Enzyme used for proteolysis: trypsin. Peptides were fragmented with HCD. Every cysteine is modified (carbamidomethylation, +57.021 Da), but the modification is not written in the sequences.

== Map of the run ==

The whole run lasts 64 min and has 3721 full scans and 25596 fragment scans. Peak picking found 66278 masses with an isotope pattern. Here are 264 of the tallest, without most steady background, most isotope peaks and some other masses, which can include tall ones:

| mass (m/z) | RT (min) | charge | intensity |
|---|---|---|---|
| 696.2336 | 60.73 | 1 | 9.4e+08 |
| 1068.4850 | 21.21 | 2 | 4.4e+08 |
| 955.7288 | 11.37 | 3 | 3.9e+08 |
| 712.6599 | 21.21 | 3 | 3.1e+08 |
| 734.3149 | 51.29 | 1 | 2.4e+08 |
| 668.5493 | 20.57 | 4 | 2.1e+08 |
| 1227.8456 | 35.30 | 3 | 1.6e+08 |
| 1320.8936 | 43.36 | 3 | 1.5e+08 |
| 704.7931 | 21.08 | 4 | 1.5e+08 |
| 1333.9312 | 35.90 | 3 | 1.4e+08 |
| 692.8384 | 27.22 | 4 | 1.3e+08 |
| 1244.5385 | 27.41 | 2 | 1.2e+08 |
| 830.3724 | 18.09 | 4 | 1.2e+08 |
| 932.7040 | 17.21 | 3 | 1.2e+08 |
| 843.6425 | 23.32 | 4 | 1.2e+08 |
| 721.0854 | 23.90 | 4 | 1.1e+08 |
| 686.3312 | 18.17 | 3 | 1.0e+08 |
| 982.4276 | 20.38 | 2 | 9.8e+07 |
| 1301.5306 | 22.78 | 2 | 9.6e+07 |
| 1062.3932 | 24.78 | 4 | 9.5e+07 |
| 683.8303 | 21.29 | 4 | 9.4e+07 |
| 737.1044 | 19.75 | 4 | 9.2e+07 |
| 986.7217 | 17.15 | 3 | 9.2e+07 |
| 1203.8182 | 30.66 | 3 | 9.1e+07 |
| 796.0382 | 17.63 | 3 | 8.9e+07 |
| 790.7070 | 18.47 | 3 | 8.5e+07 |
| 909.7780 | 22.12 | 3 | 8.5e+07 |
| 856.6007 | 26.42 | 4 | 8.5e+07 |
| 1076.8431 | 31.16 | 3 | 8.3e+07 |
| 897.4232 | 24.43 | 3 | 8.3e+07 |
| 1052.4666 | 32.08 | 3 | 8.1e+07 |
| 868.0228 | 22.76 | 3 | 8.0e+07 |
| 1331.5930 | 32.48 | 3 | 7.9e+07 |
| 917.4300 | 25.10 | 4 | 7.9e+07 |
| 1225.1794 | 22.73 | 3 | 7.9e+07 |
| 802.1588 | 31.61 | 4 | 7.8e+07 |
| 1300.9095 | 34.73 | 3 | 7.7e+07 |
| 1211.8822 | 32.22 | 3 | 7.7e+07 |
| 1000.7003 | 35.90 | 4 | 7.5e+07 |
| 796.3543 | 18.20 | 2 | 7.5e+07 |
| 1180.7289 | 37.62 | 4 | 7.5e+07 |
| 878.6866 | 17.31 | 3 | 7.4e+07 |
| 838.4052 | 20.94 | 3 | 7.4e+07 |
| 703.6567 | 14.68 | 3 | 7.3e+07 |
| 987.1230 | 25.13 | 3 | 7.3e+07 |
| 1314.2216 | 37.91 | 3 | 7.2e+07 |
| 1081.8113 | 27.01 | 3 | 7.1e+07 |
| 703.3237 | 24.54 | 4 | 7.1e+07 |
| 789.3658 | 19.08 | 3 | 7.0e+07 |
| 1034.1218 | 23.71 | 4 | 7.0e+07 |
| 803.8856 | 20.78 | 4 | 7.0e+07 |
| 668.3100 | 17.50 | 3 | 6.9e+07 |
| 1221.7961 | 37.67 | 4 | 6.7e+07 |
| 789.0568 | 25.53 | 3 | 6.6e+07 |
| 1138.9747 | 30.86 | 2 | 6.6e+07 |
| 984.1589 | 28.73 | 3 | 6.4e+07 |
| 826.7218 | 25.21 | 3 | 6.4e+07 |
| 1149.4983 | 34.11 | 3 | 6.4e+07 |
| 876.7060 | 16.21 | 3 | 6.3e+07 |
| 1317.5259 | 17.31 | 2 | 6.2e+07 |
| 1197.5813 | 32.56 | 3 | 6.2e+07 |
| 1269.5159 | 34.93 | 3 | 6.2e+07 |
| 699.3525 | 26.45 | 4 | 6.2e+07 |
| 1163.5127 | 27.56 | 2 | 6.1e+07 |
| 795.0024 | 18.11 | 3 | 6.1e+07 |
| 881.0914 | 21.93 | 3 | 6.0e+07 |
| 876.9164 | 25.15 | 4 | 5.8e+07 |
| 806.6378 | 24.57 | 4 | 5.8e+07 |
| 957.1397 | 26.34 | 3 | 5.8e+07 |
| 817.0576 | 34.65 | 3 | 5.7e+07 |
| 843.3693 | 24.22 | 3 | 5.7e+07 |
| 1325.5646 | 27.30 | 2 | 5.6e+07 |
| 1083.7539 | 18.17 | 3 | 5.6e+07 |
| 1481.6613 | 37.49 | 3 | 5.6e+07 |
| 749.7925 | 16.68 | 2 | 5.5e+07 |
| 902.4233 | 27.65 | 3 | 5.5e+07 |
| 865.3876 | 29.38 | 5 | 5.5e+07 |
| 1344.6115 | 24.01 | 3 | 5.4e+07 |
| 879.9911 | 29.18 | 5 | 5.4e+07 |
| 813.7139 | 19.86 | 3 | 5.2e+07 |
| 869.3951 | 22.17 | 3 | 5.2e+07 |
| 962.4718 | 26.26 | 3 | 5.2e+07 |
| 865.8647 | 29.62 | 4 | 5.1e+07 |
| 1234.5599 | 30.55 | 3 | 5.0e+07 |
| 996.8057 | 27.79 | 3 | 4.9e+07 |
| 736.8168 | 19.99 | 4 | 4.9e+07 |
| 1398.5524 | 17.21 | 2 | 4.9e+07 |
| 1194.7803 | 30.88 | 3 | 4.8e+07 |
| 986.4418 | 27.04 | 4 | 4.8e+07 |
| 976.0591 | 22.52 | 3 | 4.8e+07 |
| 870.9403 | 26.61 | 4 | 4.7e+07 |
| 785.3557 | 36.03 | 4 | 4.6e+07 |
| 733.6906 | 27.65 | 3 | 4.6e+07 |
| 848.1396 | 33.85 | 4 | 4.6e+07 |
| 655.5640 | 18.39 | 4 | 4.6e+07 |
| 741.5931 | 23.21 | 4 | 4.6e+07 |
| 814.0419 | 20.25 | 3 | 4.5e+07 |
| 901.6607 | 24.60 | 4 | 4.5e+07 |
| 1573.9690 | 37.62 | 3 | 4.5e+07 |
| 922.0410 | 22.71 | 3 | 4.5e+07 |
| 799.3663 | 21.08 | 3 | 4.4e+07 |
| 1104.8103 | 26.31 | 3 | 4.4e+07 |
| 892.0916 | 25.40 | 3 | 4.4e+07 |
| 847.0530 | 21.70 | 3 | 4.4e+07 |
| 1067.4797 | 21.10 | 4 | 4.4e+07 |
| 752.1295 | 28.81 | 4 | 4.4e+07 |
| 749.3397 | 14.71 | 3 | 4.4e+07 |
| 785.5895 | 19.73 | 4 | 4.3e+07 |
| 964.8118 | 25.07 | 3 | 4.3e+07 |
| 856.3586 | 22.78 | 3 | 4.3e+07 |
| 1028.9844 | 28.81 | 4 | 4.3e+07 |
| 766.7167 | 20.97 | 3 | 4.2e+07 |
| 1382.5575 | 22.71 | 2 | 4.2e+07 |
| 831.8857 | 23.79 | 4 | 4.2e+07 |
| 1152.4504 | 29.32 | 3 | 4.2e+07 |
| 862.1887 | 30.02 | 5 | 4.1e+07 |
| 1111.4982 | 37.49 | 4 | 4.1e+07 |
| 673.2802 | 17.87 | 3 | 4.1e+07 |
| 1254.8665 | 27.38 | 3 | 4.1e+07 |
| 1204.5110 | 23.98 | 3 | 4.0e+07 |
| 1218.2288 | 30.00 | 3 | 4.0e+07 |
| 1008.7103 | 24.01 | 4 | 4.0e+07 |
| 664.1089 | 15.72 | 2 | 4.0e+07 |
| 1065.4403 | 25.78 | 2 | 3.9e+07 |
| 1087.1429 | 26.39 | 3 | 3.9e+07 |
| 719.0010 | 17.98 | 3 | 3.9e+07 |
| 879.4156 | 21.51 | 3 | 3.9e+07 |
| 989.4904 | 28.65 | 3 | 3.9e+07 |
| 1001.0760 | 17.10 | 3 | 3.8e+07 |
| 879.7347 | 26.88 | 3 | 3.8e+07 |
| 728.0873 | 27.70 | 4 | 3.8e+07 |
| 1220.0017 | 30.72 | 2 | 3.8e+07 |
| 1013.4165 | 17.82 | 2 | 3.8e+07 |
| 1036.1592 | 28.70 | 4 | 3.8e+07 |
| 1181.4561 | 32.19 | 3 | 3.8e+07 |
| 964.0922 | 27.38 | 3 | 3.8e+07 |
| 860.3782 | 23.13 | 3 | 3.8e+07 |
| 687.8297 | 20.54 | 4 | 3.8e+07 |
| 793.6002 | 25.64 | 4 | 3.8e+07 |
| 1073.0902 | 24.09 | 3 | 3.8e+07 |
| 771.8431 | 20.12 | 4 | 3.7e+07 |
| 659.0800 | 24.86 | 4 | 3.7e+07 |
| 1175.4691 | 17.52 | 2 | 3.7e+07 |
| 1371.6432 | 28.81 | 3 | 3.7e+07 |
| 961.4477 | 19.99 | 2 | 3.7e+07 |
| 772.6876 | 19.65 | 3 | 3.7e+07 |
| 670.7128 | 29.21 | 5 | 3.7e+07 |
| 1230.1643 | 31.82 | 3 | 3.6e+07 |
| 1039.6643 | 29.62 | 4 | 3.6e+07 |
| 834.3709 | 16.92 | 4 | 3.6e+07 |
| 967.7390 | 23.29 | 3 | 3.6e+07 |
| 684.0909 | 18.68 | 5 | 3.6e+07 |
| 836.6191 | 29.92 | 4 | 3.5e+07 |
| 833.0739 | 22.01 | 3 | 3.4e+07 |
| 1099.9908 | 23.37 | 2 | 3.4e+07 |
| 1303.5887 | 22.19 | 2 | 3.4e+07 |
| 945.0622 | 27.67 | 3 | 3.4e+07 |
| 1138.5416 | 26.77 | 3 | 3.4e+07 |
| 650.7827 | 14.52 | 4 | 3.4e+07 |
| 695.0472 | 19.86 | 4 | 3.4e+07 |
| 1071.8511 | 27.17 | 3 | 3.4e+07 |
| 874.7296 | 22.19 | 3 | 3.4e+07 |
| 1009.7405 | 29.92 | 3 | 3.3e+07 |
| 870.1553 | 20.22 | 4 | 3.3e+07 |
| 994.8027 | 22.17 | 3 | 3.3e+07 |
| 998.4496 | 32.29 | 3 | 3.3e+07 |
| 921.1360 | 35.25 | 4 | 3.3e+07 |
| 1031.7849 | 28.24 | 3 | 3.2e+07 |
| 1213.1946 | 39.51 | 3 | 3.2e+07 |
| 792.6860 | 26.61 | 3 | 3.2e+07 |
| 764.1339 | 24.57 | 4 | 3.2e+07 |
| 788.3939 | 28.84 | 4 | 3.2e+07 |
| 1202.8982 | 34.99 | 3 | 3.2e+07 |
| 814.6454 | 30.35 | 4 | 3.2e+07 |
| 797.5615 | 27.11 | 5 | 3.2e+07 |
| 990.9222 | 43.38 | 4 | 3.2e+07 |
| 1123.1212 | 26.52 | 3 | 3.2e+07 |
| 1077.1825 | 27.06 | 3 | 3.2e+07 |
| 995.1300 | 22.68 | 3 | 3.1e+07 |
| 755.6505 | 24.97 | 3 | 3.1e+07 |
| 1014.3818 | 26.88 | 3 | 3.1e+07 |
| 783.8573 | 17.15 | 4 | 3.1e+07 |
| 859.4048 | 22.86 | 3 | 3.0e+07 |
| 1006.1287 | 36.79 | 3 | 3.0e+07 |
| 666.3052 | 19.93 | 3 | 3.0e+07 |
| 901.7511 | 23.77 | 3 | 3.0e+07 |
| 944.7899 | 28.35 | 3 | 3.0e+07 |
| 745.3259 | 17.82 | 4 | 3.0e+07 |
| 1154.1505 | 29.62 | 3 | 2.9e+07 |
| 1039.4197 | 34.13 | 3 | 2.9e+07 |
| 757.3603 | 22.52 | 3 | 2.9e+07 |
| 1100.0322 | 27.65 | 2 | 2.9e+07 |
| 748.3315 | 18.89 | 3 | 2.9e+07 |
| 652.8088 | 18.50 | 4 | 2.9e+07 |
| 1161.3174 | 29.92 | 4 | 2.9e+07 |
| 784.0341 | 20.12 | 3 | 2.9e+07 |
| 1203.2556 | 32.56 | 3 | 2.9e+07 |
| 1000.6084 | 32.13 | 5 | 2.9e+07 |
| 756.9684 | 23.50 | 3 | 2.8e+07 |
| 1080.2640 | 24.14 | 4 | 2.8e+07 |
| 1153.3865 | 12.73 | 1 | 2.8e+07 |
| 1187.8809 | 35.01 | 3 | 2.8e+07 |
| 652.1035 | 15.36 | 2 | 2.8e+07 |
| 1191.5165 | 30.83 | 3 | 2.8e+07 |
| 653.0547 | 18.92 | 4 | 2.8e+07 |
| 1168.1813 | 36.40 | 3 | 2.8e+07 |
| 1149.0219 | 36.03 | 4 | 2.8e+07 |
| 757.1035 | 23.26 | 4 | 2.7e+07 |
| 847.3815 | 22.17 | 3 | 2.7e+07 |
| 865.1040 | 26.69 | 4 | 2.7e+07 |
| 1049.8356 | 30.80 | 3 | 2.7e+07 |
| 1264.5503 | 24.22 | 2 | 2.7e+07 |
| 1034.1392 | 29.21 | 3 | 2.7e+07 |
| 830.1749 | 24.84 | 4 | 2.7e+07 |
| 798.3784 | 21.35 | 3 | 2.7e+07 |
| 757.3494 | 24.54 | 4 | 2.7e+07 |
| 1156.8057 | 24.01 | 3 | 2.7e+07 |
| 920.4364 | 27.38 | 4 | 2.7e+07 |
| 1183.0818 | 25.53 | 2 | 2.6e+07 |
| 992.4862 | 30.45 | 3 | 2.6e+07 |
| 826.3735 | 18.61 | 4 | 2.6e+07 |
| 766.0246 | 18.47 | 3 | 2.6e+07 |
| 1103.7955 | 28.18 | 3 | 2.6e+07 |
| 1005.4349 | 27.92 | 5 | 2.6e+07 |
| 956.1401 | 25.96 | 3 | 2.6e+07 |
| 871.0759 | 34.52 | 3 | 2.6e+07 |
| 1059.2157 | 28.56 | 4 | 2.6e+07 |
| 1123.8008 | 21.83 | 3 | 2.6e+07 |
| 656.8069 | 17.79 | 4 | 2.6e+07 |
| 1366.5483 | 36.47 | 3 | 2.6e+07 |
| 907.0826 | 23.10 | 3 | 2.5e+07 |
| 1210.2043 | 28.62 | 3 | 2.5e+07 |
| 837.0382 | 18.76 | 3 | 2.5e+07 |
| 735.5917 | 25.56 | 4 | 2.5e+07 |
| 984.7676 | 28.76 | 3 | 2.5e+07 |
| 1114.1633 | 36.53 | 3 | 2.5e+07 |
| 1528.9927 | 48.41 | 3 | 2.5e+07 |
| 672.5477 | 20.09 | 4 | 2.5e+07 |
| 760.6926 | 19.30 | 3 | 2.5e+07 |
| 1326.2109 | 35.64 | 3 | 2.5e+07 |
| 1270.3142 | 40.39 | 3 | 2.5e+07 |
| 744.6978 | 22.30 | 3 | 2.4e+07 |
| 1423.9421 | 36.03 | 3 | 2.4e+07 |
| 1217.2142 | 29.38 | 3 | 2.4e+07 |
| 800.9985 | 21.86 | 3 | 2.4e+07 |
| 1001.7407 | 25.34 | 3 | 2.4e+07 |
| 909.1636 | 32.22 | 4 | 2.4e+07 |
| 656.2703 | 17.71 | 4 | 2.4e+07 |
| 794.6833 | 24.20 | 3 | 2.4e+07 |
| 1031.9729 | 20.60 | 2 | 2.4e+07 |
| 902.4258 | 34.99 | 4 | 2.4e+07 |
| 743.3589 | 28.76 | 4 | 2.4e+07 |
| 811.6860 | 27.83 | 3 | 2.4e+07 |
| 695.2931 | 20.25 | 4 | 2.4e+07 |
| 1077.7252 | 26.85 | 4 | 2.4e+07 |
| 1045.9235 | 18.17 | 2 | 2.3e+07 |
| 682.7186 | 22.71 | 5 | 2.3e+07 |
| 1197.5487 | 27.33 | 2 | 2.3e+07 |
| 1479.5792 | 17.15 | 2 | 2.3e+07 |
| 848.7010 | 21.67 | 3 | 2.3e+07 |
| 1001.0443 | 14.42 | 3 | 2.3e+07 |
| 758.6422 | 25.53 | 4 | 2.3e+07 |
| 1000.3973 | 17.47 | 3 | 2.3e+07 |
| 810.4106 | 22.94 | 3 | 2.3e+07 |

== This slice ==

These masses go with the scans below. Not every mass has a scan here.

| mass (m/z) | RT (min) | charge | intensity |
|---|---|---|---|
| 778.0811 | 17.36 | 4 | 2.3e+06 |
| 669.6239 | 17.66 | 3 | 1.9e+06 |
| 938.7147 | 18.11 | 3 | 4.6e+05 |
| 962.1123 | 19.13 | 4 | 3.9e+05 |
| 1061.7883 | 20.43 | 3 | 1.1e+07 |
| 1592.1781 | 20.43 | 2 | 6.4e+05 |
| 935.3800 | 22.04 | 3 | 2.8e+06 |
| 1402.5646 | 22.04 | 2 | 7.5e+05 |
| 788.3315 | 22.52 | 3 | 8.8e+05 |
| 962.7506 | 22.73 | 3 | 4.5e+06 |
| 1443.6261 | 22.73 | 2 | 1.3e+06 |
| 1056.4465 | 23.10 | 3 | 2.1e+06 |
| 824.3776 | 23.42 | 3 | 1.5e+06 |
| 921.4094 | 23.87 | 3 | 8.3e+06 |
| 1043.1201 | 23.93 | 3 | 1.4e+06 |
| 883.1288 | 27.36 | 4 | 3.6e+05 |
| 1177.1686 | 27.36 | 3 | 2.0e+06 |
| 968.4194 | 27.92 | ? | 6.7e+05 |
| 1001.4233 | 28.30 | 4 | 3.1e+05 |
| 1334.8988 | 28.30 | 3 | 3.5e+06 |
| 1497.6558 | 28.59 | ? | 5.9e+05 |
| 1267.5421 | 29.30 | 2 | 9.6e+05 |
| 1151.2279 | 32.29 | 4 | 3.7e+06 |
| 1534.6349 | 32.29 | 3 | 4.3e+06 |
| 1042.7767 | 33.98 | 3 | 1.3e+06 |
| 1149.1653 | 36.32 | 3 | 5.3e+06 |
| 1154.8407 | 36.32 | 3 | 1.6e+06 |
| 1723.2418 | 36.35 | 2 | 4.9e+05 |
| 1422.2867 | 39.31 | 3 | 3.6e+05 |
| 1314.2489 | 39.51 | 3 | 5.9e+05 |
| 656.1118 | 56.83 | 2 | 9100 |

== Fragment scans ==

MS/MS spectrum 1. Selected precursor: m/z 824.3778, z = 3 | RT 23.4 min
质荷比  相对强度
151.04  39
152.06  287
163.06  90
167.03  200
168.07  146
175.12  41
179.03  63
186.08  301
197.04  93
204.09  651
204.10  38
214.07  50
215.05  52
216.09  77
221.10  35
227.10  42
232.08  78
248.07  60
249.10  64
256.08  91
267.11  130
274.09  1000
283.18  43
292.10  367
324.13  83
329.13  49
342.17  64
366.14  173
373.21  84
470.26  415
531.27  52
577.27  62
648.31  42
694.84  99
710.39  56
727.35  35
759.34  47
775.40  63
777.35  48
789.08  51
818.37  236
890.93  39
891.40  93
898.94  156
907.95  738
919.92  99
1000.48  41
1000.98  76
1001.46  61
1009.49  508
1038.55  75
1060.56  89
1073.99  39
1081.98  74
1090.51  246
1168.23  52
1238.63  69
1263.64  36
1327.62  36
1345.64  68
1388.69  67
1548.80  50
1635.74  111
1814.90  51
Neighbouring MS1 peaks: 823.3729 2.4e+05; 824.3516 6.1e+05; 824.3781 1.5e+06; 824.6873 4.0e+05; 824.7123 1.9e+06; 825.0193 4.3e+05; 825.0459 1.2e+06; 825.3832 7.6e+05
Peak assignments: 373.21 y3 +PEK | 470.26 y4 +P | 1038.55 y10 | 1238.63 y12 +AE | 1548.80 y16 | 267.11 b2 +EH | 324.13 b3 +G | 577.27 b6 +PGV | 648.31 b7 +A | 777.35 b8 +E | 1345.64 b14 | 249.10 b2-H2O | 759.34 b8-H2O | 1327.62 b14-H2O | 168.07 HexNAc-2H2O | 186.08 HexNAc-H2O | 204.09 HexNAc | 274.09 NeuAc-H2O | 292.10 NeuAc | 366.14 HexHexNAc | 907.95 Y0++ | 1009.49 Y1++ | 1814.90 Y0 | 227.10 internal-EP
Sequences that fit:
1) EHGPGVAEPEVAT[+656.2276]APPEK - 0.90

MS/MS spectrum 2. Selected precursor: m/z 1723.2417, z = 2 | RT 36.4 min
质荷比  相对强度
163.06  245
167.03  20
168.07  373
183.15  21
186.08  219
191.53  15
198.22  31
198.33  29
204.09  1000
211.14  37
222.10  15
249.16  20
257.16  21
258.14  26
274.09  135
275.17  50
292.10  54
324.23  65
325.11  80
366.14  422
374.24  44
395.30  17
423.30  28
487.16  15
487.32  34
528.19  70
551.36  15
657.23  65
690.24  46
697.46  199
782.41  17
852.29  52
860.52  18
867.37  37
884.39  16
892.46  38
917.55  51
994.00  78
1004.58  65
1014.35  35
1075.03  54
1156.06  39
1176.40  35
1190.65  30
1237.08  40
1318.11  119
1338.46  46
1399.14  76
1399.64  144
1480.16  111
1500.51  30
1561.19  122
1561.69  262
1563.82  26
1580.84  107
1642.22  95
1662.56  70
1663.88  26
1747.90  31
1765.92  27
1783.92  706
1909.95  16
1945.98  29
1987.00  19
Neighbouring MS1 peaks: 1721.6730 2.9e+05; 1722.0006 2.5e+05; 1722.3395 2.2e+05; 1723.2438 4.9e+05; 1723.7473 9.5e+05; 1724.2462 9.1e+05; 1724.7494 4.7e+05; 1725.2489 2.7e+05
Peak assignments: 275.17 y2 +QK | 374.24 y3 +V | 487.32 y4 +L | 697.46 y6 +PL | 860.52 y7 +Y | 917.55 y8 +G | 1004.58 y9 +S | 1190.65 y10 +W | 884.39 b7 | 257.16 y2-H2O | 258.14 y2-NH3 | 867.37 b7-NH3 | 249.16 a2 | 168.07 HexNAc-2H2O | 186.08 HexNAc-H2O | 204.09 HexNAc | 366.14 HexHexNAc | 528.19 Hex2HexNAc | 892.46 Y1++ | 994.00 Y2++ | 1075.03 Y3++ | 1156.06 Y4++ | 1237.08 Y5++ | 1580.84 Y0 | 1783.92 Y1 | 1987.00 Y2 | 183.15 internal-PL-CO | 211.14 internal-PL | 324.23 internal-PLL | 423.30 internal-PLLV | 551.36 internal-PLLVQ
Sequences that fit:
1) IYNWSGYPLLVQK plus an N-glycan near 1865 Da; its composition is open - 0.90

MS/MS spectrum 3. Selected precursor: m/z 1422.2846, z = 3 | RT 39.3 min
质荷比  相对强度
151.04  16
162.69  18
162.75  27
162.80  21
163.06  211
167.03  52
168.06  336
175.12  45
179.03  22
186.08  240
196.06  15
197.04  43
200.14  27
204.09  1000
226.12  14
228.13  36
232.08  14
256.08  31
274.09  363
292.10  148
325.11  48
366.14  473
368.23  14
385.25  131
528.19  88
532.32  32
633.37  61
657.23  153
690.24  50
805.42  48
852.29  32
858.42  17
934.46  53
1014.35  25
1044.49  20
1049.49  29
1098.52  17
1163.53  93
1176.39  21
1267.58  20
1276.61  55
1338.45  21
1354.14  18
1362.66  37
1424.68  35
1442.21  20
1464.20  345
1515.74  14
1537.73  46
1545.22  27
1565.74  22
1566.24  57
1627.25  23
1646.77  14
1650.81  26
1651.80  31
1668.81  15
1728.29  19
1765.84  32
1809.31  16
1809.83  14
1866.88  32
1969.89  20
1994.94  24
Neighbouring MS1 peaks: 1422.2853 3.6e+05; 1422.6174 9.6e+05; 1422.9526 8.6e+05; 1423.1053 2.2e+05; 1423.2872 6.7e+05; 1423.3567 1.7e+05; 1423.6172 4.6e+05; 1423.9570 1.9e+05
Peak assignments: 175.12 y1 +R | 385.25 y3 +PL | 532.32 y4 +F | 633.37 y5 +T | 805.42 y7 +GD | 934.46 y8 +E | 1049.49 y9 +D | 1163.53 y10 +N | 1276.61 y11 +I | 1537.73 y13 +NF | 1650.81 y14 +L | 1765.84 y15 +D | 1866.88 y16 +T | 1994.94 y17 +Q | 228.13 b2 +NI | 368.23 y3-NH3 | 200.14 a2 | 168.06 HexNAc-2H2O | 186.08 HexNAc-H2O | 204.09 HexNAc | 366.14 HexHexNAc | 528.19 Hex2HexNAc | 1362.66 Y0++ | 1464.20 Y1++ | 1565.74 Y2++ | 1646.77 Y3++ | 1566.24 Y2++ 13C | 1651.80 y14 13C
Sequences that fit:
1) NISTATAAQTDLNFINDEGDTFPLR, glycosylated (about 1541 Da of glycan, composition uncertain) - 0.90

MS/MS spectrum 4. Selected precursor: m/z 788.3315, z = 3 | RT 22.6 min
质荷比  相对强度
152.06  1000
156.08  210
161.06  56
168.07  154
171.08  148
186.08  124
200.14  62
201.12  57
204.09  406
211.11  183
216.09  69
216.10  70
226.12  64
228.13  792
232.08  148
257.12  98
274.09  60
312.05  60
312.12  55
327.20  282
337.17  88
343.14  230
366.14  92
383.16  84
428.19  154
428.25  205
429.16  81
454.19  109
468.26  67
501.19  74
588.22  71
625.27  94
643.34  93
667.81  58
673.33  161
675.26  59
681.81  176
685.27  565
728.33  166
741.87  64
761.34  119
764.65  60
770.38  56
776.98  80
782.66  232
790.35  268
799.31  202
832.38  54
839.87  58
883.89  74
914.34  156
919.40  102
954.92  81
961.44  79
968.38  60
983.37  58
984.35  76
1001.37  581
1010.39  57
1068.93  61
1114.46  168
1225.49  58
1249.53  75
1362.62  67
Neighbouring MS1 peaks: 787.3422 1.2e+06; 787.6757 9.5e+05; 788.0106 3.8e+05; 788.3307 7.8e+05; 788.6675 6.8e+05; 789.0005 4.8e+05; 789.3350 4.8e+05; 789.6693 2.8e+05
Peak assignments: 156.08 y1 +H | 257.12 y2 +T | 428.19 y4 +GN | 588.22 y5 +C | 685.27 y6 +P | 343.14 y6++ | 799.31 y7 +N | 914.34 y8 +D | 1001.37 y9 +S | 501.19 y9++ | 1114.46 y10 +I | 968.38 y17++ | 228.13 b2 +VQ | 327.20 b3 +V | 428.25 b4 +T | 643.34 b6 +SQ | 961.44 b9 +NM[+15.9949]G | 1249.53 b11 +CQ | 1362.62 b12 +I | 983.37 y9-H2O | 984.35 y9-NH3 | 1225.49 y11-NH3 | 211.11 b2-NH3 | 200.14 a2 | 782.66 precursor-NH3+++ | 201.12 internal-VT | 216.10 internal-SQ | 429.16 internal-NPCG
Sequences that fit:
1) VQVTSQNM[+15.9949]GCQISDNPCGNTH - 0.99

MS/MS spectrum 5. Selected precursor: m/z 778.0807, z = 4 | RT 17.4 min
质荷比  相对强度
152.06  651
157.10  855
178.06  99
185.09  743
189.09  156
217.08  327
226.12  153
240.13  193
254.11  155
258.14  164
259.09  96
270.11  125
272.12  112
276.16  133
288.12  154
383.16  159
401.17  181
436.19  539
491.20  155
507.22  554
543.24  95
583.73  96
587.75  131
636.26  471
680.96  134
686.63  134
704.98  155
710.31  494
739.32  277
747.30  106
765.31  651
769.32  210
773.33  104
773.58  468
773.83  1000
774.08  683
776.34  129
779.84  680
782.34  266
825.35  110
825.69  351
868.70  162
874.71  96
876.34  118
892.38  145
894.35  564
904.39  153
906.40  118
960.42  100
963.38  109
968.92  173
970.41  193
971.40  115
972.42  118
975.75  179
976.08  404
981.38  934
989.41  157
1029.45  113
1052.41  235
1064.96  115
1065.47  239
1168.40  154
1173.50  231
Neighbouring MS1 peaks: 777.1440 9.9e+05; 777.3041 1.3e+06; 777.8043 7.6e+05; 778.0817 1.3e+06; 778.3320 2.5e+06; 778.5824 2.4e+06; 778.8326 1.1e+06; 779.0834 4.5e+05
Peak assignments: 276.16 y2 +EK | 436.19 y3 +C | 507.22 y4 +A | 254.11 y4++ | 636.26 y5 +E | 765.31 y6 +E | 383.16 y6++ | 894.35 y7 +E | 981.38 y8 +S | 491.20 y8++ | 1052.41 y9 +A | 583.73 y10++ +N | 968.92 y17++ | 975.75 y26+++ | 185.09 b2 +SP | 272.12 b3 +S | 401.17 b4 +E | 543.24 b6 +AA | 1173.50 b11 | 972.42 b18++ | 1029.45 b19++ +N | 686.63 b19+++ | 1064.96 b20++ +A | 710.31 b20+++ | 739.32 b21+++ +S | 782.34 b22+++ +E | 825.35 b23+++ +E | 258.14 y2-H2O | 747.30 y6-H2O | 876.34 y7-H2O | 963.38 y8-H2O | 157.10 a2 | 773.58 precursor-H2O++++ | 773.83 precursor-NH3++++ | 189.09 internal-SE-CO | 217.08 internal-SE | 226.12 internal-PQ | 259.09 internal-EE | 270.11 internal-SEA-H2O | 288.12 internal-SEA | 774.08 precursor-NH3++++ 13C | 976.08 y26+++ 13C | 1065.47 b20++ 13C
Sequences that fit:
1) SPSEAADEEKEPQKNESSNASEEEACEK - 0.99

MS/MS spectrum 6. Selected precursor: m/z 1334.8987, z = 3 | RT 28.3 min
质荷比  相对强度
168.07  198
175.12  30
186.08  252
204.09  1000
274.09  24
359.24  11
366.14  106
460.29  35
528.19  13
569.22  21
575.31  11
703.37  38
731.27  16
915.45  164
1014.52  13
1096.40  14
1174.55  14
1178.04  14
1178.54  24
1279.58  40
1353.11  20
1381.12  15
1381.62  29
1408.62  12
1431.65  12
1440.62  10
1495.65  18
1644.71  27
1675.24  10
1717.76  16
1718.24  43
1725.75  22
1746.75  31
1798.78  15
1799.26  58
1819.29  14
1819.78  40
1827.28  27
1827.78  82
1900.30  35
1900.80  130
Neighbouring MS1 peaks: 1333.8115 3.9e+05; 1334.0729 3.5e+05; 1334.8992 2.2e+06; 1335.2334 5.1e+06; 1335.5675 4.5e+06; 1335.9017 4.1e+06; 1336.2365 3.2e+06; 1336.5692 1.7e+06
Peak assignments: 175.12 y1 +R | 359.24 y3 +AI | 460.29 y4 +T | 575.31 y5 +D | 703.37 y6 +Q | 915.45 y8 +PD | 1014.52 y9 +V | 1174.55 y10 +C | 1408.62 y12 +SM[+15.9949] | 1495.65 y13 +S | 1440.62 b13 | 1431.65 y13-CH4SO | 168.07 HexNAc-2H2O | 186.08 HexNAc-H2O | 204.09 HexNAc | 366.14 HexHexNAc | 528.19 Hex2HexNAc | 1178.04 Y0++ | 1279.58 Y1++ | 1381.12 Y2++ | 1178.54 Y0++ 13C | 1381.62 Y2++ 13C
Sequences that fit:
1) GLTFQQNASSM[+15.9949]CVPDQDTAIR plus an N-glycan near 1648 Da; its composition is open - 0.90

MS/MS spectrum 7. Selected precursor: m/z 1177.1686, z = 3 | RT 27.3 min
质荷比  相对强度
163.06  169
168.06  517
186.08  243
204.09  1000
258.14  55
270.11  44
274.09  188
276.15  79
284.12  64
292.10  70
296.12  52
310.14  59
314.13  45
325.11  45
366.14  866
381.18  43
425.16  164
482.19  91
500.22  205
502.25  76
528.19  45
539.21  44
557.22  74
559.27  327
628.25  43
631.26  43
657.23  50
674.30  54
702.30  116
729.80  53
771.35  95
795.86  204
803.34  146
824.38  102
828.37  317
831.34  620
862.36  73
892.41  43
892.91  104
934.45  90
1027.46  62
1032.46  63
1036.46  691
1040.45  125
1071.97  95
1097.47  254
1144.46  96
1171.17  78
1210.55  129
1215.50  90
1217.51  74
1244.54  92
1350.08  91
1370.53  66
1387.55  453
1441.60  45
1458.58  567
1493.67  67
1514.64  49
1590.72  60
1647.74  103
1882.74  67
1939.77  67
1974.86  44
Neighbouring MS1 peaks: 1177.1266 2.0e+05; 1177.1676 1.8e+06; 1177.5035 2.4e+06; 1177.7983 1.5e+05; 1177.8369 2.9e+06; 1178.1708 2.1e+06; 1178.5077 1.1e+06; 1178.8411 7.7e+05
Peak assignments: 276.15 y2 +EK | 502.25 y4 +PE | 559.27 y5 +G | 674.30 y6 +D | 771.35 y7 +P | 828.37 y8 +G | 1040.45 y10 +PD | 1097.47 y11 +G | 1210.55 y12 +L | 1493.67 y15 +PGE | 1590.72 y16 +P | 795.86 y16++ | 1647.74 y17 +G | 824.38 y17++ | 1974.86 y20 +PDD | 1036.46 y21++ +P | 1071.97 y22++ +A | 1350.08 y28++ | 500.22 b6 | 631.26 b7 +M | 702.30 b8 +A | 831.34 b9 +E | 1144.46 b12 +PSE | 1215.50 b13 +A | 1387.55 b15 +GD | 1458.58 b16 +A | 729.80 b16++ | 1882.74 b20 | 1939.77 b21 +G | 258.14 y2-H2O | 1027.46 y21-H2O++ | 1441.60 y30-NH3++ | 628.25 b14-NH3++ | 1370.53 b15-NH3 | 803.34 a9 | 1171.17 precursor-H2O+++ | 270.11 internal-DGP | 284.12 internal-DAP | 296.12 internal-EPS-H2O | 310.14 internal-PPD | 314.13 internal-EPS | 381.18 internal-DAPP | 425.16 internal-PPDD | 482.19 internal-PPDDG | 539.21 internal-PDGPDG | 557.22 internal-PSEAGD
Sequences that fit:
1) RGGGGDMAEPSEAGDAPPDDGPPGELGPDGPDGPEEK - 0.99

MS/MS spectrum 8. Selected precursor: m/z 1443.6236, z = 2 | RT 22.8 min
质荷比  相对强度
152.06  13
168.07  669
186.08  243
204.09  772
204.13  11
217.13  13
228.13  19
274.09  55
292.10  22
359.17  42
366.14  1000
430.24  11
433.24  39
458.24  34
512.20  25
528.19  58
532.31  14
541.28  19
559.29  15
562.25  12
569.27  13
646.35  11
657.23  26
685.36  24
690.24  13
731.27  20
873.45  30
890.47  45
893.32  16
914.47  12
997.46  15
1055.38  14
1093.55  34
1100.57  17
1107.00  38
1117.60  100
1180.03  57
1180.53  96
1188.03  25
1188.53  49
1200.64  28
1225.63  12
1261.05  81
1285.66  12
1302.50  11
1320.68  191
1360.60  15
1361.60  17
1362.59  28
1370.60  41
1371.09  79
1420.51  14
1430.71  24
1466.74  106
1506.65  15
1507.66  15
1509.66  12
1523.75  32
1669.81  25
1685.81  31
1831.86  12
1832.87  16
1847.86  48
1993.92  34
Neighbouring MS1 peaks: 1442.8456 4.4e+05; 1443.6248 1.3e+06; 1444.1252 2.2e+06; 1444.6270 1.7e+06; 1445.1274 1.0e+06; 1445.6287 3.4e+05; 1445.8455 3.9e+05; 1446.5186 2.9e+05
Peak assignments: 204.13 y2 +GK | 433.24 y4 +TQ | 532.31 y5 +V | 646.35 y6 +N | 890.47 y8 +PF | 228.13 b2 +VQ | 685.36 b6 | 914.47 b8 +TQ | 873.45 y8-NH3 | 569.27 b5-NH3 | 168.07 HexNAc-2H2O | 186.08 HexNAc-H2O | 204.09 HexNAc | 366.14 HexHexNAc | 512.20 HexHexNAcFuc | 528.19 Hex2HexNAc | 1117.60 Y0 | 1320.68 Y1 | 1466.74 Y1+Fuc | 1523.75 Y2 | 1669.81 Y2+Fuc | 1685.81 Y3 | 1847.86 Y4 | 359.17 internal-PFN | 458.24 internal-PFNV | 559.29 internal-PFNVT
Sequences that fit:
1) VQPFNVTQGK, glycosylated (about 1769 Da of glycan, composition uncertain) - 0.90

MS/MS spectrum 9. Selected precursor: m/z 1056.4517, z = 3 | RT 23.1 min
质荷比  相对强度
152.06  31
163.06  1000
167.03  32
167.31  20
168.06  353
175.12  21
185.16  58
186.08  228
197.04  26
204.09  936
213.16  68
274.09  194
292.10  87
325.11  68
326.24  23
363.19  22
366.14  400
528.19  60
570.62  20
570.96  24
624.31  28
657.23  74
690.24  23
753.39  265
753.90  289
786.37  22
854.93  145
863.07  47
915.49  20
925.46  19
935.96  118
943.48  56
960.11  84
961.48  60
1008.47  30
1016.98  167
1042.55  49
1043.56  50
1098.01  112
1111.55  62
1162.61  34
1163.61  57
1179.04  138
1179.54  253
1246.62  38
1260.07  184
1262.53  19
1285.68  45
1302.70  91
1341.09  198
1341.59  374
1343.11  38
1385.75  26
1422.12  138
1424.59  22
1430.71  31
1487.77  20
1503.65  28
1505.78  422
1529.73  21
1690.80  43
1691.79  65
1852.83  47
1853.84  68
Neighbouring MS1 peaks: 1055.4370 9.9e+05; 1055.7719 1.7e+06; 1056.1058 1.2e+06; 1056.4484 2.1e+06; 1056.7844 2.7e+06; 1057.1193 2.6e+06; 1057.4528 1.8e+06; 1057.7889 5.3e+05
Peak assignments: 213.16 b2 +VL | 326.24 b3 +L | 943.48 b8 | 1042.55 b9 +V | 925.46 b8-H2O | 185.16 a2 | 915.49 a8 | 168.06 HexNAc-2H2O | 186.08 HexNAc-H2O | 204.09 HexNAc | 366.14 HexHexNAc | 528.19 Hex2HexNAc | 624.31 Y3+++ | 753.39 Y1++ | 854.93 Y2++ | 935.96 Y3++ | 1016.98 Y4++ | 1098.01 Y5++ | 1302.70 Y0 | 1505.78 Y1 | 753.90 Y1++ 13C | 1043.56 b9 13C
Sequences that fit:
1) VLLTYDTHVNK carrying about 1865 Da of N-glycan of unsettled composition - 0.90

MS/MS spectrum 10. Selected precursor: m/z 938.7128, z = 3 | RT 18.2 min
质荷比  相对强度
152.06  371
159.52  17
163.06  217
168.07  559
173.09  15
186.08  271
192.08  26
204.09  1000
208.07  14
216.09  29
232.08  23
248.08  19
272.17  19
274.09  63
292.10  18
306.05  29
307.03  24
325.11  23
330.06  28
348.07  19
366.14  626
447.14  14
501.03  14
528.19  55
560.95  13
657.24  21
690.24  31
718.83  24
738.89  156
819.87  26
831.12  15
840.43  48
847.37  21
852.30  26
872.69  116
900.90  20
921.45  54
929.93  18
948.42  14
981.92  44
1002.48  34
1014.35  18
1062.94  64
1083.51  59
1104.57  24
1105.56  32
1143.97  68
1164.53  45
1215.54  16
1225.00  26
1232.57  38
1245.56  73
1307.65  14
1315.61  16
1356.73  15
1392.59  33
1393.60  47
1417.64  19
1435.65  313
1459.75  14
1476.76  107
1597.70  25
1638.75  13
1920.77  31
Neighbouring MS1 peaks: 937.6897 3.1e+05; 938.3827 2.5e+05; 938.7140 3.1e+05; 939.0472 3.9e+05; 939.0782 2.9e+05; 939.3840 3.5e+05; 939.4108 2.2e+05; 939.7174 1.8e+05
Peak assignments: 272.17 y2 +PR | 847.37 y7 | 948.42 y8 +T | 168.07 HexNAc-2H2O | 186.08 HexNAc-H2O | 204.09 HexNAc | 366.14 HexHexNAc | 528.19 Hex2HexNAc | 819.87 Y2++ | 900.90 Y3++ | 981.92 Y4++ | 1062.94 Y5++ | 1232.57 Y0 | 1435.65 Y1 | 1638.75 Y2
Sequences that fit:
1) ANVTSENNMPR, glycosylated (about 1582 Da of glycan, composition uncertain) - 0.90

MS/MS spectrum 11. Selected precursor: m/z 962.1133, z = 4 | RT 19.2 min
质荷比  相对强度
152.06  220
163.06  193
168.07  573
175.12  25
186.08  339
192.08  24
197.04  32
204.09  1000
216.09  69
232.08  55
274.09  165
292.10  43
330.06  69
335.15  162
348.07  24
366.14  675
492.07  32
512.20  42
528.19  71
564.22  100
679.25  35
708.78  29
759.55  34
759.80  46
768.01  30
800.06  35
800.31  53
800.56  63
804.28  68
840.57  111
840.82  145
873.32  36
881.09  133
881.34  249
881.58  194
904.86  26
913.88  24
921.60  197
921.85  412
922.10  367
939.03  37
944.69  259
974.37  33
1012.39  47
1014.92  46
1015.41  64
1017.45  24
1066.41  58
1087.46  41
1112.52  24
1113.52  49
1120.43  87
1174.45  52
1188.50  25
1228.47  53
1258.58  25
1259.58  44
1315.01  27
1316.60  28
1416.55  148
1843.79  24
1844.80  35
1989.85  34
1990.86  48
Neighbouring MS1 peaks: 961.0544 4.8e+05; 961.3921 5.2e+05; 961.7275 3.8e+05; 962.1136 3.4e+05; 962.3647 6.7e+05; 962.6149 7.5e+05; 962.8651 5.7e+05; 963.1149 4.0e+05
Peak assignments: 175.12 y1 +R | 335.15 y2 +C | 564.22 y5 +GGD | 679.25 y6 +D | 873.32 y8 +GH | 974.37 y9 +T | 1087.46 y10 +L | 1188.50 y11 +T | 804.28 b7 | 904.86 y16-NH3++ | 512.20 b5-NH3 | 168.07 HexNAc-2H2O | 186.08 HexNAc-H2O | 204.09 HexNAc | 366.14 HexHexNAc | 528.19 Hex2HexNAc | 708.78 Y1++++ | 759.55 Y2++++ | 800.06 Y3++++ | 840.57 Y4++++ | 881.09 Y5++++ | 944.69 Y1+++ | 1012.39 Y2+++ | 1066.41 Y3+++ | 1120.43 Y4+++ | 1174.45 Y5+++ | 1315.01 Y0++ | 1416.55 Y1++ | 759.80 Y2++++ 13C | 800.31 Y3++++ 13C | 800.56 Y3++++ 13C2 | 840.82 Y4++++ 13C | 881.34 Y5++++ 13C | 881.58 Y5++++ 13C2
Sequences that fit:
1) IGDENCDPECNHTLTGHDGGDCR with an N-glycan of about 1216 Da, composition not settled - 0.90

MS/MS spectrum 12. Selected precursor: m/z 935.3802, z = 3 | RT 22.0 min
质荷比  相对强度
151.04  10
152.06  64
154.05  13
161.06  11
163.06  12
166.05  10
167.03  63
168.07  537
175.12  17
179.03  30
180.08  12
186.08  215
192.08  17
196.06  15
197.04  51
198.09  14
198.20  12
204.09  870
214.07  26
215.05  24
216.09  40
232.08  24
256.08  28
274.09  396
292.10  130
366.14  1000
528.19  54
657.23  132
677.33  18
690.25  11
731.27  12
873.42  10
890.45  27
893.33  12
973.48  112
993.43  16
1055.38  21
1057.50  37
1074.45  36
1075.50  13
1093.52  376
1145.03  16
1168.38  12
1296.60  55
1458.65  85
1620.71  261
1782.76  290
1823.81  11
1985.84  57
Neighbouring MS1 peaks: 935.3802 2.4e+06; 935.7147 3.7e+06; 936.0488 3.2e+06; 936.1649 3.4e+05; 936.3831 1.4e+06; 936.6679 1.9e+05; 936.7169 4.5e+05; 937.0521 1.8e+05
Peak assignments: 175.12 y1 +R | 677.33 y6 | 168.07 HexNAc-2H2O | 186.08 HexNAc-H2O | 204.09 HexNAc | 274.09 NeuAc-H2O | 292.10 NeuAc | 366.14 HexHexNAc | 528.19 Hex2HexNAc | 657.23 HexHexNAcNeuAc | 890.45 Y0 | 1093.52 Y1 | 1296.60 Y2 | 1458.65 Y3 | 1620.71 Y4 | 1782.76 Y5
Sequences that fit:
1) N[+1913.6770]VSWATGR - 0.90

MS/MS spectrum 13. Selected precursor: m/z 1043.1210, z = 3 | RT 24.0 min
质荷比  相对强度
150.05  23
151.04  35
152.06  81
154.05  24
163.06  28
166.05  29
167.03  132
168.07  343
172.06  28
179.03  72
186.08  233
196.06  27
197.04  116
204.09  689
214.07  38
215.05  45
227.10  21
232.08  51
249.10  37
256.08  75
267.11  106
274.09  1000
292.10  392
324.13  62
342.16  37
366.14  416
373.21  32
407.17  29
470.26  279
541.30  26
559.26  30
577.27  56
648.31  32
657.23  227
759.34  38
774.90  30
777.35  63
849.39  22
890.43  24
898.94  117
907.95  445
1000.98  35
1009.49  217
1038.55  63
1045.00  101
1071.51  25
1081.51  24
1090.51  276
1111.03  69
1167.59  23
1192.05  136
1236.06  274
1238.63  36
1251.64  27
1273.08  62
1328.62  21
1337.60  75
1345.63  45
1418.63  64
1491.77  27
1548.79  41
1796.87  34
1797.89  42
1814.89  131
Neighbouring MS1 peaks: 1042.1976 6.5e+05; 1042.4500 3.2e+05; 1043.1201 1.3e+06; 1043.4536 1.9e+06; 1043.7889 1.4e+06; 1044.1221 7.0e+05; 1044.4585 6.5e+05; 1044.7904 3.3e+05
Peak assignments: 373.21 y3 +PEK | 470.26 y4 +P | 541.30 y5 +A | 1038.55 y10 | 1167.59 y11 +E | 1238.63 y12 +A | 1491.77 y15 +PGV | 1548.79 y16 +G | 774.90 y16++ | 267.11 b2 +EH | 324.13 b3 +G | 577.27 b6 +PGV | 648.31 b7 +A | 777.35 b8 +E | 1345.63 b14 | 249.10 b2-H2O | 559.26 b6-H2O | 759.34 b8-H2O | 168.07 HexNAc-2H2O | 186.08 HexNAc-H2O | 204.09 HexNAc | 274.09 NeuAc-H2O | 292.10 NeuAc | 366.14 HexHexNAc | 657.23 HexHexNAcNeuAc | 907.95 Y0++ | 1009.49 Y1++ | 1814.89 Y0 | 227.10 internal-EP
Sequences that fit:
1) EHGPGVAEPEVAT[+1312.4552]APPEK - 0.90

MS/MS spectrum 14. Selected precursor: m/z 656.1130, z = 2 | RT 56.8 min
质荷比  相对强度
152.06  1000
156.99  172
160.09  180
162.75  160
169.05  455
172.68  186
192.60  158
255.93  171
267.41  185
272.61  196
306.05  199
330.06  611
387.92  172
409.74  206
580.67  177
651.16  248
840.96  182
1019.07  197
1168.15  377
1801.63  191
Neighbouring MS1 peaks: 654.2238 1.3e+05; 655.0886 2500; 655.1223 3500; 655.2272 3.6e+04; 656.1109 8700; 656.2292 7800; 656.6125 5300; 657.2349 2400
Peak assignments: none
Sequences that fit: not identified

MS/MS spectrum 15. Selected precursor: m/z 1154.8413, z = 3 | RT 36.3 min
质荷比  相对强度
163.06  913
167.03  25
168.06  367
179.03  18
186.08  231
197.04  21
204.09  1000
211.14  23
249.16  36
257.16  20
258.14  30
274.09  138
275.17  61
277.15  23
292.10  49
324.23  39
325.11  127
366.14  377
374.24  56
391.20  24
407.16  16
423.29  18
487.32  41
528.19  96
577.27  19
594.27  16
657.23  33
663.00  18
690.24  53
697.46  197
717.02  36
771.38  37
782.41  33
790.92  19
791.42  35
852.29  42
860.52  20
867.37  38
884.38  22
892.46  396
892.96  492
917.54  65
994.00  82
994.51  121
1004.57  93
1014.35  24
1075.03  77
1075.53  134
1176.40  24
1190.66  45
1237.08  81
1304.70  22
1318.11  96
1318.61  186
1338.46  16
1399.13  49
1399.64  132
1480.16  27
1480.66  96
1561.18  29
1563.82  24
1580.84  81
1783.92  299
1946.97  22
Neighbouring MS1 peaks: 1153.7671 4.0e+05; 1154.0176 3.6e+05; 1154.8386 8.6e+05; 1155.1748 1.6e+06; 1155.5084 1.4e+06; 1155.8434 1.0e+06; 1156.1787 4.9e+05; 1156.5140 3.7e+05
Peak assignments: 275.17 y2 +QK | 374.24 y3 +V | 487.32 y4 +L | 697.46 y6 +PL | 860.52 y7 +Y | 917.54 y8 +G | 1004.57 y9 +S | 1190.66 y10 +W | 1304.70 y11 +N | 277.15 b2 +IY | 391.20 b3 +N | 577.27 b4 +W | 884.38 b7 +SGY | 257.16 y2-H2O | 258.14 y2-NH3 | 867.37 b7-NH3 | 249.16 a2 | 168.06 HexNAc-2H2O | 186.08 HexNAc-H2O | 204.09 HexNAc | 274.09 NeuAc-H2O | 292.10 NeuAc | 366.14 HexHexNAc | 528.19 Hex2HexNAc | 657.23 HexHexNAcNeuAc | 663.00 Y2+++ | 717.02 Y3+++ | 790.92 Y0++ | 892.46 Y1++ | 994.00 Y2++ | 1075.03 Y3++ | 1237.08 Y5++ | 1580.84 Y0 | 1783.92 Y1 | 211.14 internal-PL | 324.23 internal-PLL | 423.29 internal-PLLV | 791.42 Y0++ 13C | 892.96 Y1++ 13C | 994.51 Y2++ 13C | 1075.53 Y3++ 13C
Sequences that fit:
1) IYNWSGYPLLVQK plus an N-glycan near 1882 Da; its composition is open - 0.90

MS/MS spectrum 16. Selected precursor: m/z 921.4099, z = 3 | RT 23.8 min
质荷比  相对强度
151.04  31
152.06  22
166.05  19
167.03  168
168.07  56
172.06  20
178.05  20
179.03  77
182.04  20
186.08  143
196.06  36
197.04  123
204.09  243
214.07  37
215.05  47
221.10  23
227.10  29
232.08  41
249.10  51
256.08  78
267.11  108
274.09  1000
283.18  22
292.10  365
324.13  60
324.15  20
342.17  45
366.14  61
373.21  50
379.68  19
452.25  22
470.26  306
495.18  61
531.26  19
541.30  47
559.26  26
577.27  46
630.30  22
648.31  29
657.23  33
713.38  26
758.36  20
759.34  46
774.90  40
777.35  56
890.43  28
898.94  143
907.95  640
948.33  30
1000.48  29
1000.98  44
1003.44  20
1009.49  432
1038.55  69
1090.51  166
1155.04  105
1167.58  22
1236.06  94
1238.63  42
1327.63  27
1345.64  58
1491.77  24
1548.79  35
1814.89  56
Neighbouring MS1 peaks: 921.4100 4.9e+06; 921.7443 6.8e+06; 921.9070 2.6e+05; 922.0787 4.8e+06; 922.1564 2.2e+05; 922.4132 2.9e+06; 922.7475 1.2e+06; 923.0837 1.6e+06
Peak assignments: 373.21 y3 +PEK | 470.26 y4 +P | 541.30 y5 +A | 713.38 y7 +AT | 1038.55 y10 +PEV | 1167.58 y11 +E | 1238.63 y12 +A | 1491.77 y15 +PGV | 1548.79 y16 +G | 774.90 y16++ | 267.11 b2 +EH | 324.13 b3 +G | 577.27 b6 +PGV | 648.31 b7 +A | 777.35 b8 +E | 1003.44 b10 +PE | 1345.64 b14 | 452.25 y4-H2O | 249.10 b2-H2O | 559.26 b6-H2O | 630.30 b7-H2O | 759.34 b8-H2O | 1327.63 b14-H2O | 168.07 HexNAc-2H2O | 186.08 HexNAc-H2O | 204.09 HexNAc | 274.09 NeuAc-H2O | 292.10 NeuAc | 366.14 HexHexNAc | 657.23 HexHexNAcNeuAc | 907.95 Y0++ | 1009.49 Y1++ | 1814.89 Y0 | 227.10 internal-EP | 324.15 internal-PPE
Sequences that fit:
1) EHGPGVAEPEVAT[+947.3230]APPEK - 0.90

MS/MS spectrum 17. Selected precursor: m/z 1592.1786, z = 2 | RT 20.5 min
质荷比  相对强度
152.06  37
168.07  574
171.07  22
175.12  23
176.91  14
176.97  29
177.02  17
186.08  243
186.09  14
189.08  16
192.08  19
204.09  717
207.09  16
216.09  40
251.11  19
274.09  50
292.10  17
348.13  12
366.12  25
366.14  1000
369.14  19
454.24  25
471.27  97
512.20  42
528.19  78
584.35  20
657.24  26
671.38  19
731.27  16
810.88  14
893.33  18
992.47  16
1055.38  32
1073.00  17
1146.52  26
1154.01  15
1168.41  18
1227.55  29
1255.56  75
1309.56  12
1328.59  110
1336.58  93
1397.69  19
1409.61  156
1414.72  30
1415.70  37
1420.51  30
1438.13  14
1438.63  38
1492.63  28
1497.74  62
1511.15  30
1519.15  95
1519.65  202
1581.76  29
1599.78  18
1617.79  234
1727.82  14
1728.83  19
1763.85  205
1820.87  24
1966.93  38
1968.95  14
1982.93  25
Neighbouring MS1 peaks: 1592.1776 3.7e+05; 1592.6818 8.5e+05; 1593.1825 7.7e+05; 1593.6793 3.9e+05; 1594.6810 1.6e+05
Peak assignments: 175.12 y1 +R | 471.27 y4 +PAQ | 584.35 y5 +L | 671.38 y6 +S | 454.24 y4-NH3 | 168.07 HexNAc-2H2O | 186.08 HexNAc-H2O | 204.09 HexNAc | 366.14 HexHexNAc | 512.20 HexHexNAcFuc | 528.19 Hex2HexNAc | 1073.00 Y4++ | 1154.01 Y5++ | 1414.72 Y0 | 1617.79 Y1 | 1763.85 Y1+Fuc | 1820.87 Y2 | 1966.93 Y2+Fuc | 1982.93 Y3
Sequences that fit:
1) VTPACNTSLPAQR plus an N-glycan near 1769 Da; its composition is open - 0.90

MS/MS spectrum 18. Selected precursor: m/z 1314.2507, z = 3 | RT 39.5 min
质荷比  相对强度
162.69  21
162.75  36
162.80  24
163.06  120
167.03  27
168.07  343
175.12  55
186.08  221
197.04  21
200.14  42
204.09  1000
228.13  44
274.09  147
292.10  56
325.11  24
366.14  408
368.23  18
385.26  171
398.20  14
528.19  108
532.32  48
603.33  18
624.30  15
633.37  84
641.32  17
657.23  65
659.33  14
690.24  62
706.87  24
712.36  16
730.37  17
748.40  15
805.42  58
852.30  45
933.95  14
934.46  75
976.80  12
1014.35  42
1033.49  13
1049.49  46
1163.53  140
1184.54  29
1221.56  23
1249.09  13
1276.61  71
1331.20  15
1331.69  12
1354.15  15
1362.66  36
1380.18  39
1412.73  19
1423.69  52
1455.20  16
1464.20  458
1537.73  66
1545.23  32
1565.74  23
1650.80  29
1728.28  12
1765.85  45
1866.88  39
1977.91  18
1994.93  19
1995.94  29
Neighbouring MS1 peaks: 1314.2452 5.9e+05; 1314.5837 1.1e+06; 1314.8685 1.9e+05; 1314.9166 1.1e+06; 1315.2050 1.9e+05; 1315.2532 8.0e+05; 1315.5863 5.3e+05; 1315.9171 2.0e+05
Peak assignments: 175.12 y1 +R | 385.26 y3 +PL | 532.32 y4 +F | 633.37 y5 +T | 748.40 y6 +D | 805.42 y7 +G | 934.46 y8 +E | 1049.49 y9 +D | 1163.53 y10 +N | 1276.61 y11 +I | 1423.69 y12 +F | 1537.73 y13 +N | 1650.80 y14 +L | 1765.85 y15 +D | 1866.88 y16 +T | 933.95 y16++ | 1994.93 y17 +Q | 1033.49 y18++ +A | 1249.09 y23++ | 228.13 b2 +NI | 659.33 b7 | 730.37 b8 +A | 368.23 y3-NH3 | 1977.91 y17-NH3 | 398.20 b4-H2O | 641.32 b7-H2O | 200.14 a2 | 168.07 HexNAc-2H2O | 186.08 HexNAc-H2O | 204.09 HexNAc | 366.14 HexHexNAc | 528.19 Hex2HexNAc | 1362.66 Y0++ | 1464.20 Y1++ | 1565.74 Y2++ | 1995.94 y17 13C
Sequences that fit:
1) NISTATAAQTDLNFINDEGDTFPLR, glycosylated (about 1216 Da of glycan, composition uncertain) - 0.90

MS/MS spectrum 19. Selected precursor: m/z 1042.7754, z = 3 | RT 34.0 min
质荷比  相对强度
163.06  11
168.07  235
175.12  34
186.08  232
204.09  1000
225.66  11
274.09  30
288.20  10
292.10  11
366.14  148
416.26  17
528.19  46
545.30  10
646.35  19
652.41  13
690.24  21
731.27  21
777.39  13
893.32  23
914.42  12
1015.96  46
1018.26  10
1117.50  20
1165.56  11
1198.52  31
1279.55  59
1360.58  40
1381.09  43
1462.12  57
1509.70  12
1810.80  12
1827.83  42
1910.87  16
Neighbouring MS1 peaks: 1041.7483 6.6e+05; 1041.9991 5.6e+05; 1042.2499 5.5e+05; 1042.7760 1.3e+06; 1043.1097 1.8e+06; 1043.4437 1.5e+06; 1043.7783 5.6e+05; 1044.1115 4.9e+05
Peak assignments: 175.12 y1 +R | 288.20 y2 +I | 416.26 y3 +Q | 545.30 y4 +E | 646.35 y5 +T | 777.39 y6 +M | 168.07 HexNAc-2H2O | 186.08 HexNAc-H2O | 204.09 HexNAc | 366.14 HexHexNAc | 528.19 Hex2HexNAc | 914.42 Y0++ | 1015.96 Y1++ | 1117.50 Y2++ | 1198.52 Y3++ | 1279.55 Y4++ | 1360.58 Y5++ | 1827.83 Y0
Sequences that fit:
1) GTFTDCALANMTEQIR plus an N-glycan near 1298 Da; its composition is open - 0.90

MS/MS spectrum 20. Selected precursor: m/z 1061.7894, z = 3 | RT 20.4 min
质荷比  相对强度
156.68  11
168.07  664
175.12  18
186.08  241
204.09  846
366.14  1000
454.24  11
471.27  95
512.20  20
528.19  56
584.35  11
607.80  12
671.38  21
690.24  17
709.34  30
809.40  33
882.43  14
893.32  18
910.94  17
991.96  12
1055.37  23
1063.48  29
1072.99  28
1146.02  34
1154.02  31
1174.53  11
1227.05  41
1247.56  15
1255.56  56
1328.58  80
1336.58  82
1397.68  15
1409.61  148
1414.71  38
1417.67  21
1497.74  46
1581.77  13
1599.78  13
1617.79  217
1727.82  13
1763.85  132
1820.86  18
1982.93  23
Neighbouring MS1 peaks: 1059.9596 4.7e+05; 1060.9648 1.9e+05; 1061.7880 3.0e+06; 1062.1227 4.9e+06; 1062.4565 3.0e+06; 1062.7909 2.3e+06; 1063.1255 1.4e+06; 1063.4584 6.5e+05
Peak assignments: 175.12 y1 +R | 471.27 y4 +PAQ | 584.35 y5 +L | 671.38 y6 +S | 607.80 y11++ | 454.24 y4-NH3 | 168.07 HexNAc-2H2O | 186.08 HexNAc-H2O | 204.09 HexNAc | 366.14 HexHexNAc | 512.20 HexHexNAcFuc | 528.19 Hex2HexNAc | 809.40 Y1++ | 882.43 Y1+Fuc++ | 910.94 Y2++ | 991.96 Y3++ | 1072.99 Y4++ | 1154.02 Y5++ | 1414.71 Y0 | 1617.79 Y1 | 1763.85 Y1+Fuc | 1820.86 Y2 | 1982.93 Y3
Sequences that fit:
1) VTPACN[+1768.6395]TSLPAQR - 0.90

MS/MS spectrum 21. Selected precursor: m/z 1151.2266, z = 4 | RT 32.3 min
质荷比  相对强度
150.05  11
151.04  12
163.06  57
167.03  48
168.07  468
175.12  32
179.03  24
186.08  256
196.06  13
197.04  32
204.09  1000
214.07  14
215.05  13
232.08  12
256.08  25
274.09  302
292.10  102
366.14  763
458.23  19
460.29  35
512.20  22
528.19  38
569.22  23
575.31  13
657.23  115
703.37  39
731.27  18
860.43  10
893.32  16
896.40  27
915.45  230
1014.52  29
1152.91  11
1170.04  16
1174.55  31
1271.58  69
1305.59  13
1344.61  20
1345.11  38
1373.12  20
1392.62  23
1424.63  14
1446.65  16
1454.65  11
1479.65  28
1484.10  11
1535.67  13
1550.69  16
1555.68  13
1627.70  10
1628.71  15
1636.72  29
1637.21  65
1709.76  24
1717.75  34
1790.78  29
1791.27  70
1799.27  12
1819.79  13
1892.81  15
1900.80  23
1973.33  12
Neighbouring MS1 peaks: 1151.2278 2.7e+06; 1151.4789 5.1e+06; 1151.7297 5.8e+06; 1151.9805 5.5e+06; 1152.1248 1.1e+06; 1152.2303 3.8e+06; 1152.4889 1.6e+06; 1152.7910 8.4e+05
Peak assignments: 175.12 y1 +R | 460.29 y4 +TAI | 575.31 y5 +D | 703.37 y6 +Q | 915.45 y8 +PD | 458.23 y8++ | 1014.52 y9 +V | 1174.55 y10 +C | 1305.59 y11 +M | 1392.62 y12 +S | 1479.65 y13 +S | 1550.69 y14 +A | 860.43 b8 | 1424.63 b13 | 168.07 HexNAc-2H2O | 186.08 HexNAc-H2O | 204.09 HexNAc | 274.09 NeuAc-H2O | 292.10 NeuAc | 366.14 HexHexNAc | 512.20 HexHexNAcFuc | 528.19 Hex2HexNAc | 657.23 HexHexNAcNeuAc | 1170.04 Y0++ | 1271.58 Y1++ | 1344.61 Y1+Fuc++ | 1373.12 Y2++ | 1345.11 Y1+Fuc++ 13C
Sequences that fit:
1) GLTFQQN[+2262.8143]ASSMCVPDQDTAIR - 0.90

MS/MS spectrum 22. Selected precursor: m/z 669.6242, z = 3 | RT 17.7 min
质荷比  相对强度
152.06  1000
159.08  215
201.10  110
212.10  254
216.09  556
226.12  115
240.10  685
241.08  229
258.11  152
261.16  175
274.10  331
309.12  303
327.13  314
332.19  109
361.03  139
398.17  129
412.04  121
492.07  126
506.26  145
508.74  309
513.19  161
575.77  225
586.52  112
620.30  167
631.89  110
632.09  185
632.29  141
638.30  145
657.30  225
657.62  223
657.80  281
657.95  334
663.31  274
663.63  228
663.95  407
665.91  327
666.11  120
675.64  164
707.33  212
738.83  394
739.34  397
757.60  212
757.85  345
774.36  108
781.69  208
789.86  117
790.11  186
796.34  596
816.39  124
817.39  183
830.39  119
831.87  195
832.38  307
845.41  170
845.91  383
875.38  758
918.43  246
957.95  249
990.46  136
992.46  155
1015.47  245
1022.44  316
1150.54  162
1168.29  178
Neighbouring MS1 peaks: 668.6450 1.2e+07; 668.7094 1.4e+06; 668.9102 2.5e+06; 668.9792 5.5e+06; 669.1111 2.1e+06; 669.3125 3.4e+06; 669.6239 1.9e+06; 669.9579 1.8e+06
Peak assignments: 261.16 y2 +NK | 332.19 y3 +A | 506.26 y5 +SS | 620.30 y6 +N | 707.33 y7 +S | 1022.44 y10 +GEE | 1150.54 y11 +K | 575.77 y11++ | 657.30 y12++ +Y | 738.83 y13++ +Y | 796.34 y14++ +D | 831.87 y15++ +A | 875.38 y16++ +S | 258.11 b2 +EQ | 240.10 b2-H2O | 241.08 b2-NH3 | 327.13 b3-H2O | 398.17 b4-H2O | 513.19 b5-H2O | 663.63 precursor-H2O+++ | 663.95 precursor-NH3+++ | 274.10 internal-SAD | 657.80 y12++ 13C | 739.34 y13++ 13C
Sequences that fit:
1) EQSADYYKGEESNSSANK - 0.99

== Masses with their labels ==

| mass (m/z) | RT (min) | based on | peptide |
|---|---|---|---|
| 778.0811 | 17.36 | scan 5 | SPSEAADEEKEPQKNESSNASEEEACEK |
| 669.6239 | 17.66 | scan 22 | EQSADYYKGEESNSSANK |
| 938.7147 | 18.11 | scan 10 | ANVTSENNMPR with an N-glycan of about 1582 Da, composition not settled |
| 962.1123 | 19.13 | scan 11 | IGDENCDPECNHTLTGHDGGDCR carrying about 1216 Da of N-glycan of unsettled composition |
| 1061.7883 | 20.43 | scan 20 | VTPACN[+1768.6395]TSLPAQR |
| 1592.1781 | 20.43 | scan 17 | VTPACNTSLPAQR, glycosylated (about 1769 Da of glycan, composition uncertain) |
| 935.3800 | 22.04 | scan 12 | N[+1913.6770]VSWATGR |
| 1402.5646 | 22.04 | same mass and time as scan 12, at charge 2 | N[+1913.6770]VSWATGR |
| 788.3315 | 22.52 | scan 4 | VQVTSQNM[+15.9949]GCQISDNPCGNTH |
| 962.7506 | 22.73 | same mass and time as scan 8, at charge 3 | VQPFNVTQGK plus an N-glycan near 1769 Da; its composition is open |
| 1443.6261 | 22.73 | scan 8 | VQPFNVTQGK, glycosylated (about 1769 Da of glycan, composition uncertain) |
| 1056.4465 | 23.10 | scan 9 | VLLTYDTHVNK, glycosylated (about 1865 Da of glycan, composition uncertain) |
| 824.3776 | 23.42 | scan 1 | EHGPGVAEPEVAT[+656.2276]APPEK |
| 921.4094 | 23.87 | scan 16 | EHGPGVAEPEVAT[+947.3230]APPEK |
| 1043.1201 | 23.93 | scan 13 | EHGPGVAEPEVAT[+1312.4552]APPEK |
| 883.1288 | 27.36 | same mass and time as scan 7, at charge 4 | RGGGGDMAEPSEAGDAPPDDGPPGELGPDGPDGPEEK |
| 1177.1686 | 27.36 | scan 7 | RGGGGDMAEPSEAGDAPPDDGPPGELGPDGPDGPEEK |
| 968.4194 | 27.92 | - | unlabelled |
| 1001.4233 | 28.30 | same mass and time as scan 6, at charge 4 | GLTFQQNASSM[+15.9949]CVPDQDTAIR plus an N-glycan near 1648 Da; its composition is open |
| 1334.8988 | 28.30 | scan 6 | GLTFQQNASSM[+15.9949]CVPDQDTAIR, glycosylated (about 1648 Da of glycan, composition uncertain) |
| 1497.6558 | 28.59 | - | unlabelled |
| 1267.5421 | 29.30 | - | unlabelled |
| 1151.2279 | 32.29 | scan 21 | GLTFQQN[+2262.8143]ASSMCVPDQDTAIR |
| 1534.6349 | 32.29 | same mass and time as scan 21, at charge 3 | GLTFQQN[+2262.8143]ASSMCVPDQDTAIR |
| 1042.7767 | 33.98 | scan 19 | GTFTDCALANMTEQIR plus an N-glycan near 1298 Da; its composition is open |
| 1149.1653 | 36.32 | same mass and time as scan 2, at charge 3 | IYNWSGYPLLVQK with an N-glycan of about 1865 Da, composition not settled |
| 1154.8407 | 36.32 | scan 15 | IYNWSGYPLLVQK plus an N-glycan near 1882 Da; its composition is open |
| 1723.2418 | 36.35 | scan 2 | IYNWSGYPLLVQK carrying about 1865 Da of N-glycan of unsettled composition |
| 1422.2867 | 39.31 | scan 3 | NISTATAAQTDLNFINDEGDTFPLR, glycosylated (about 1541 Da of glycan, composition uncertain) |
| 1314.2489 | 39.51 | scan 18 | NISTATAAQTDLNFINDEGDTFPLR with an N-glycan of about 1216 Da, composition not settled |
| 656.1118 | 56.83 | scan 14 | unlabelled |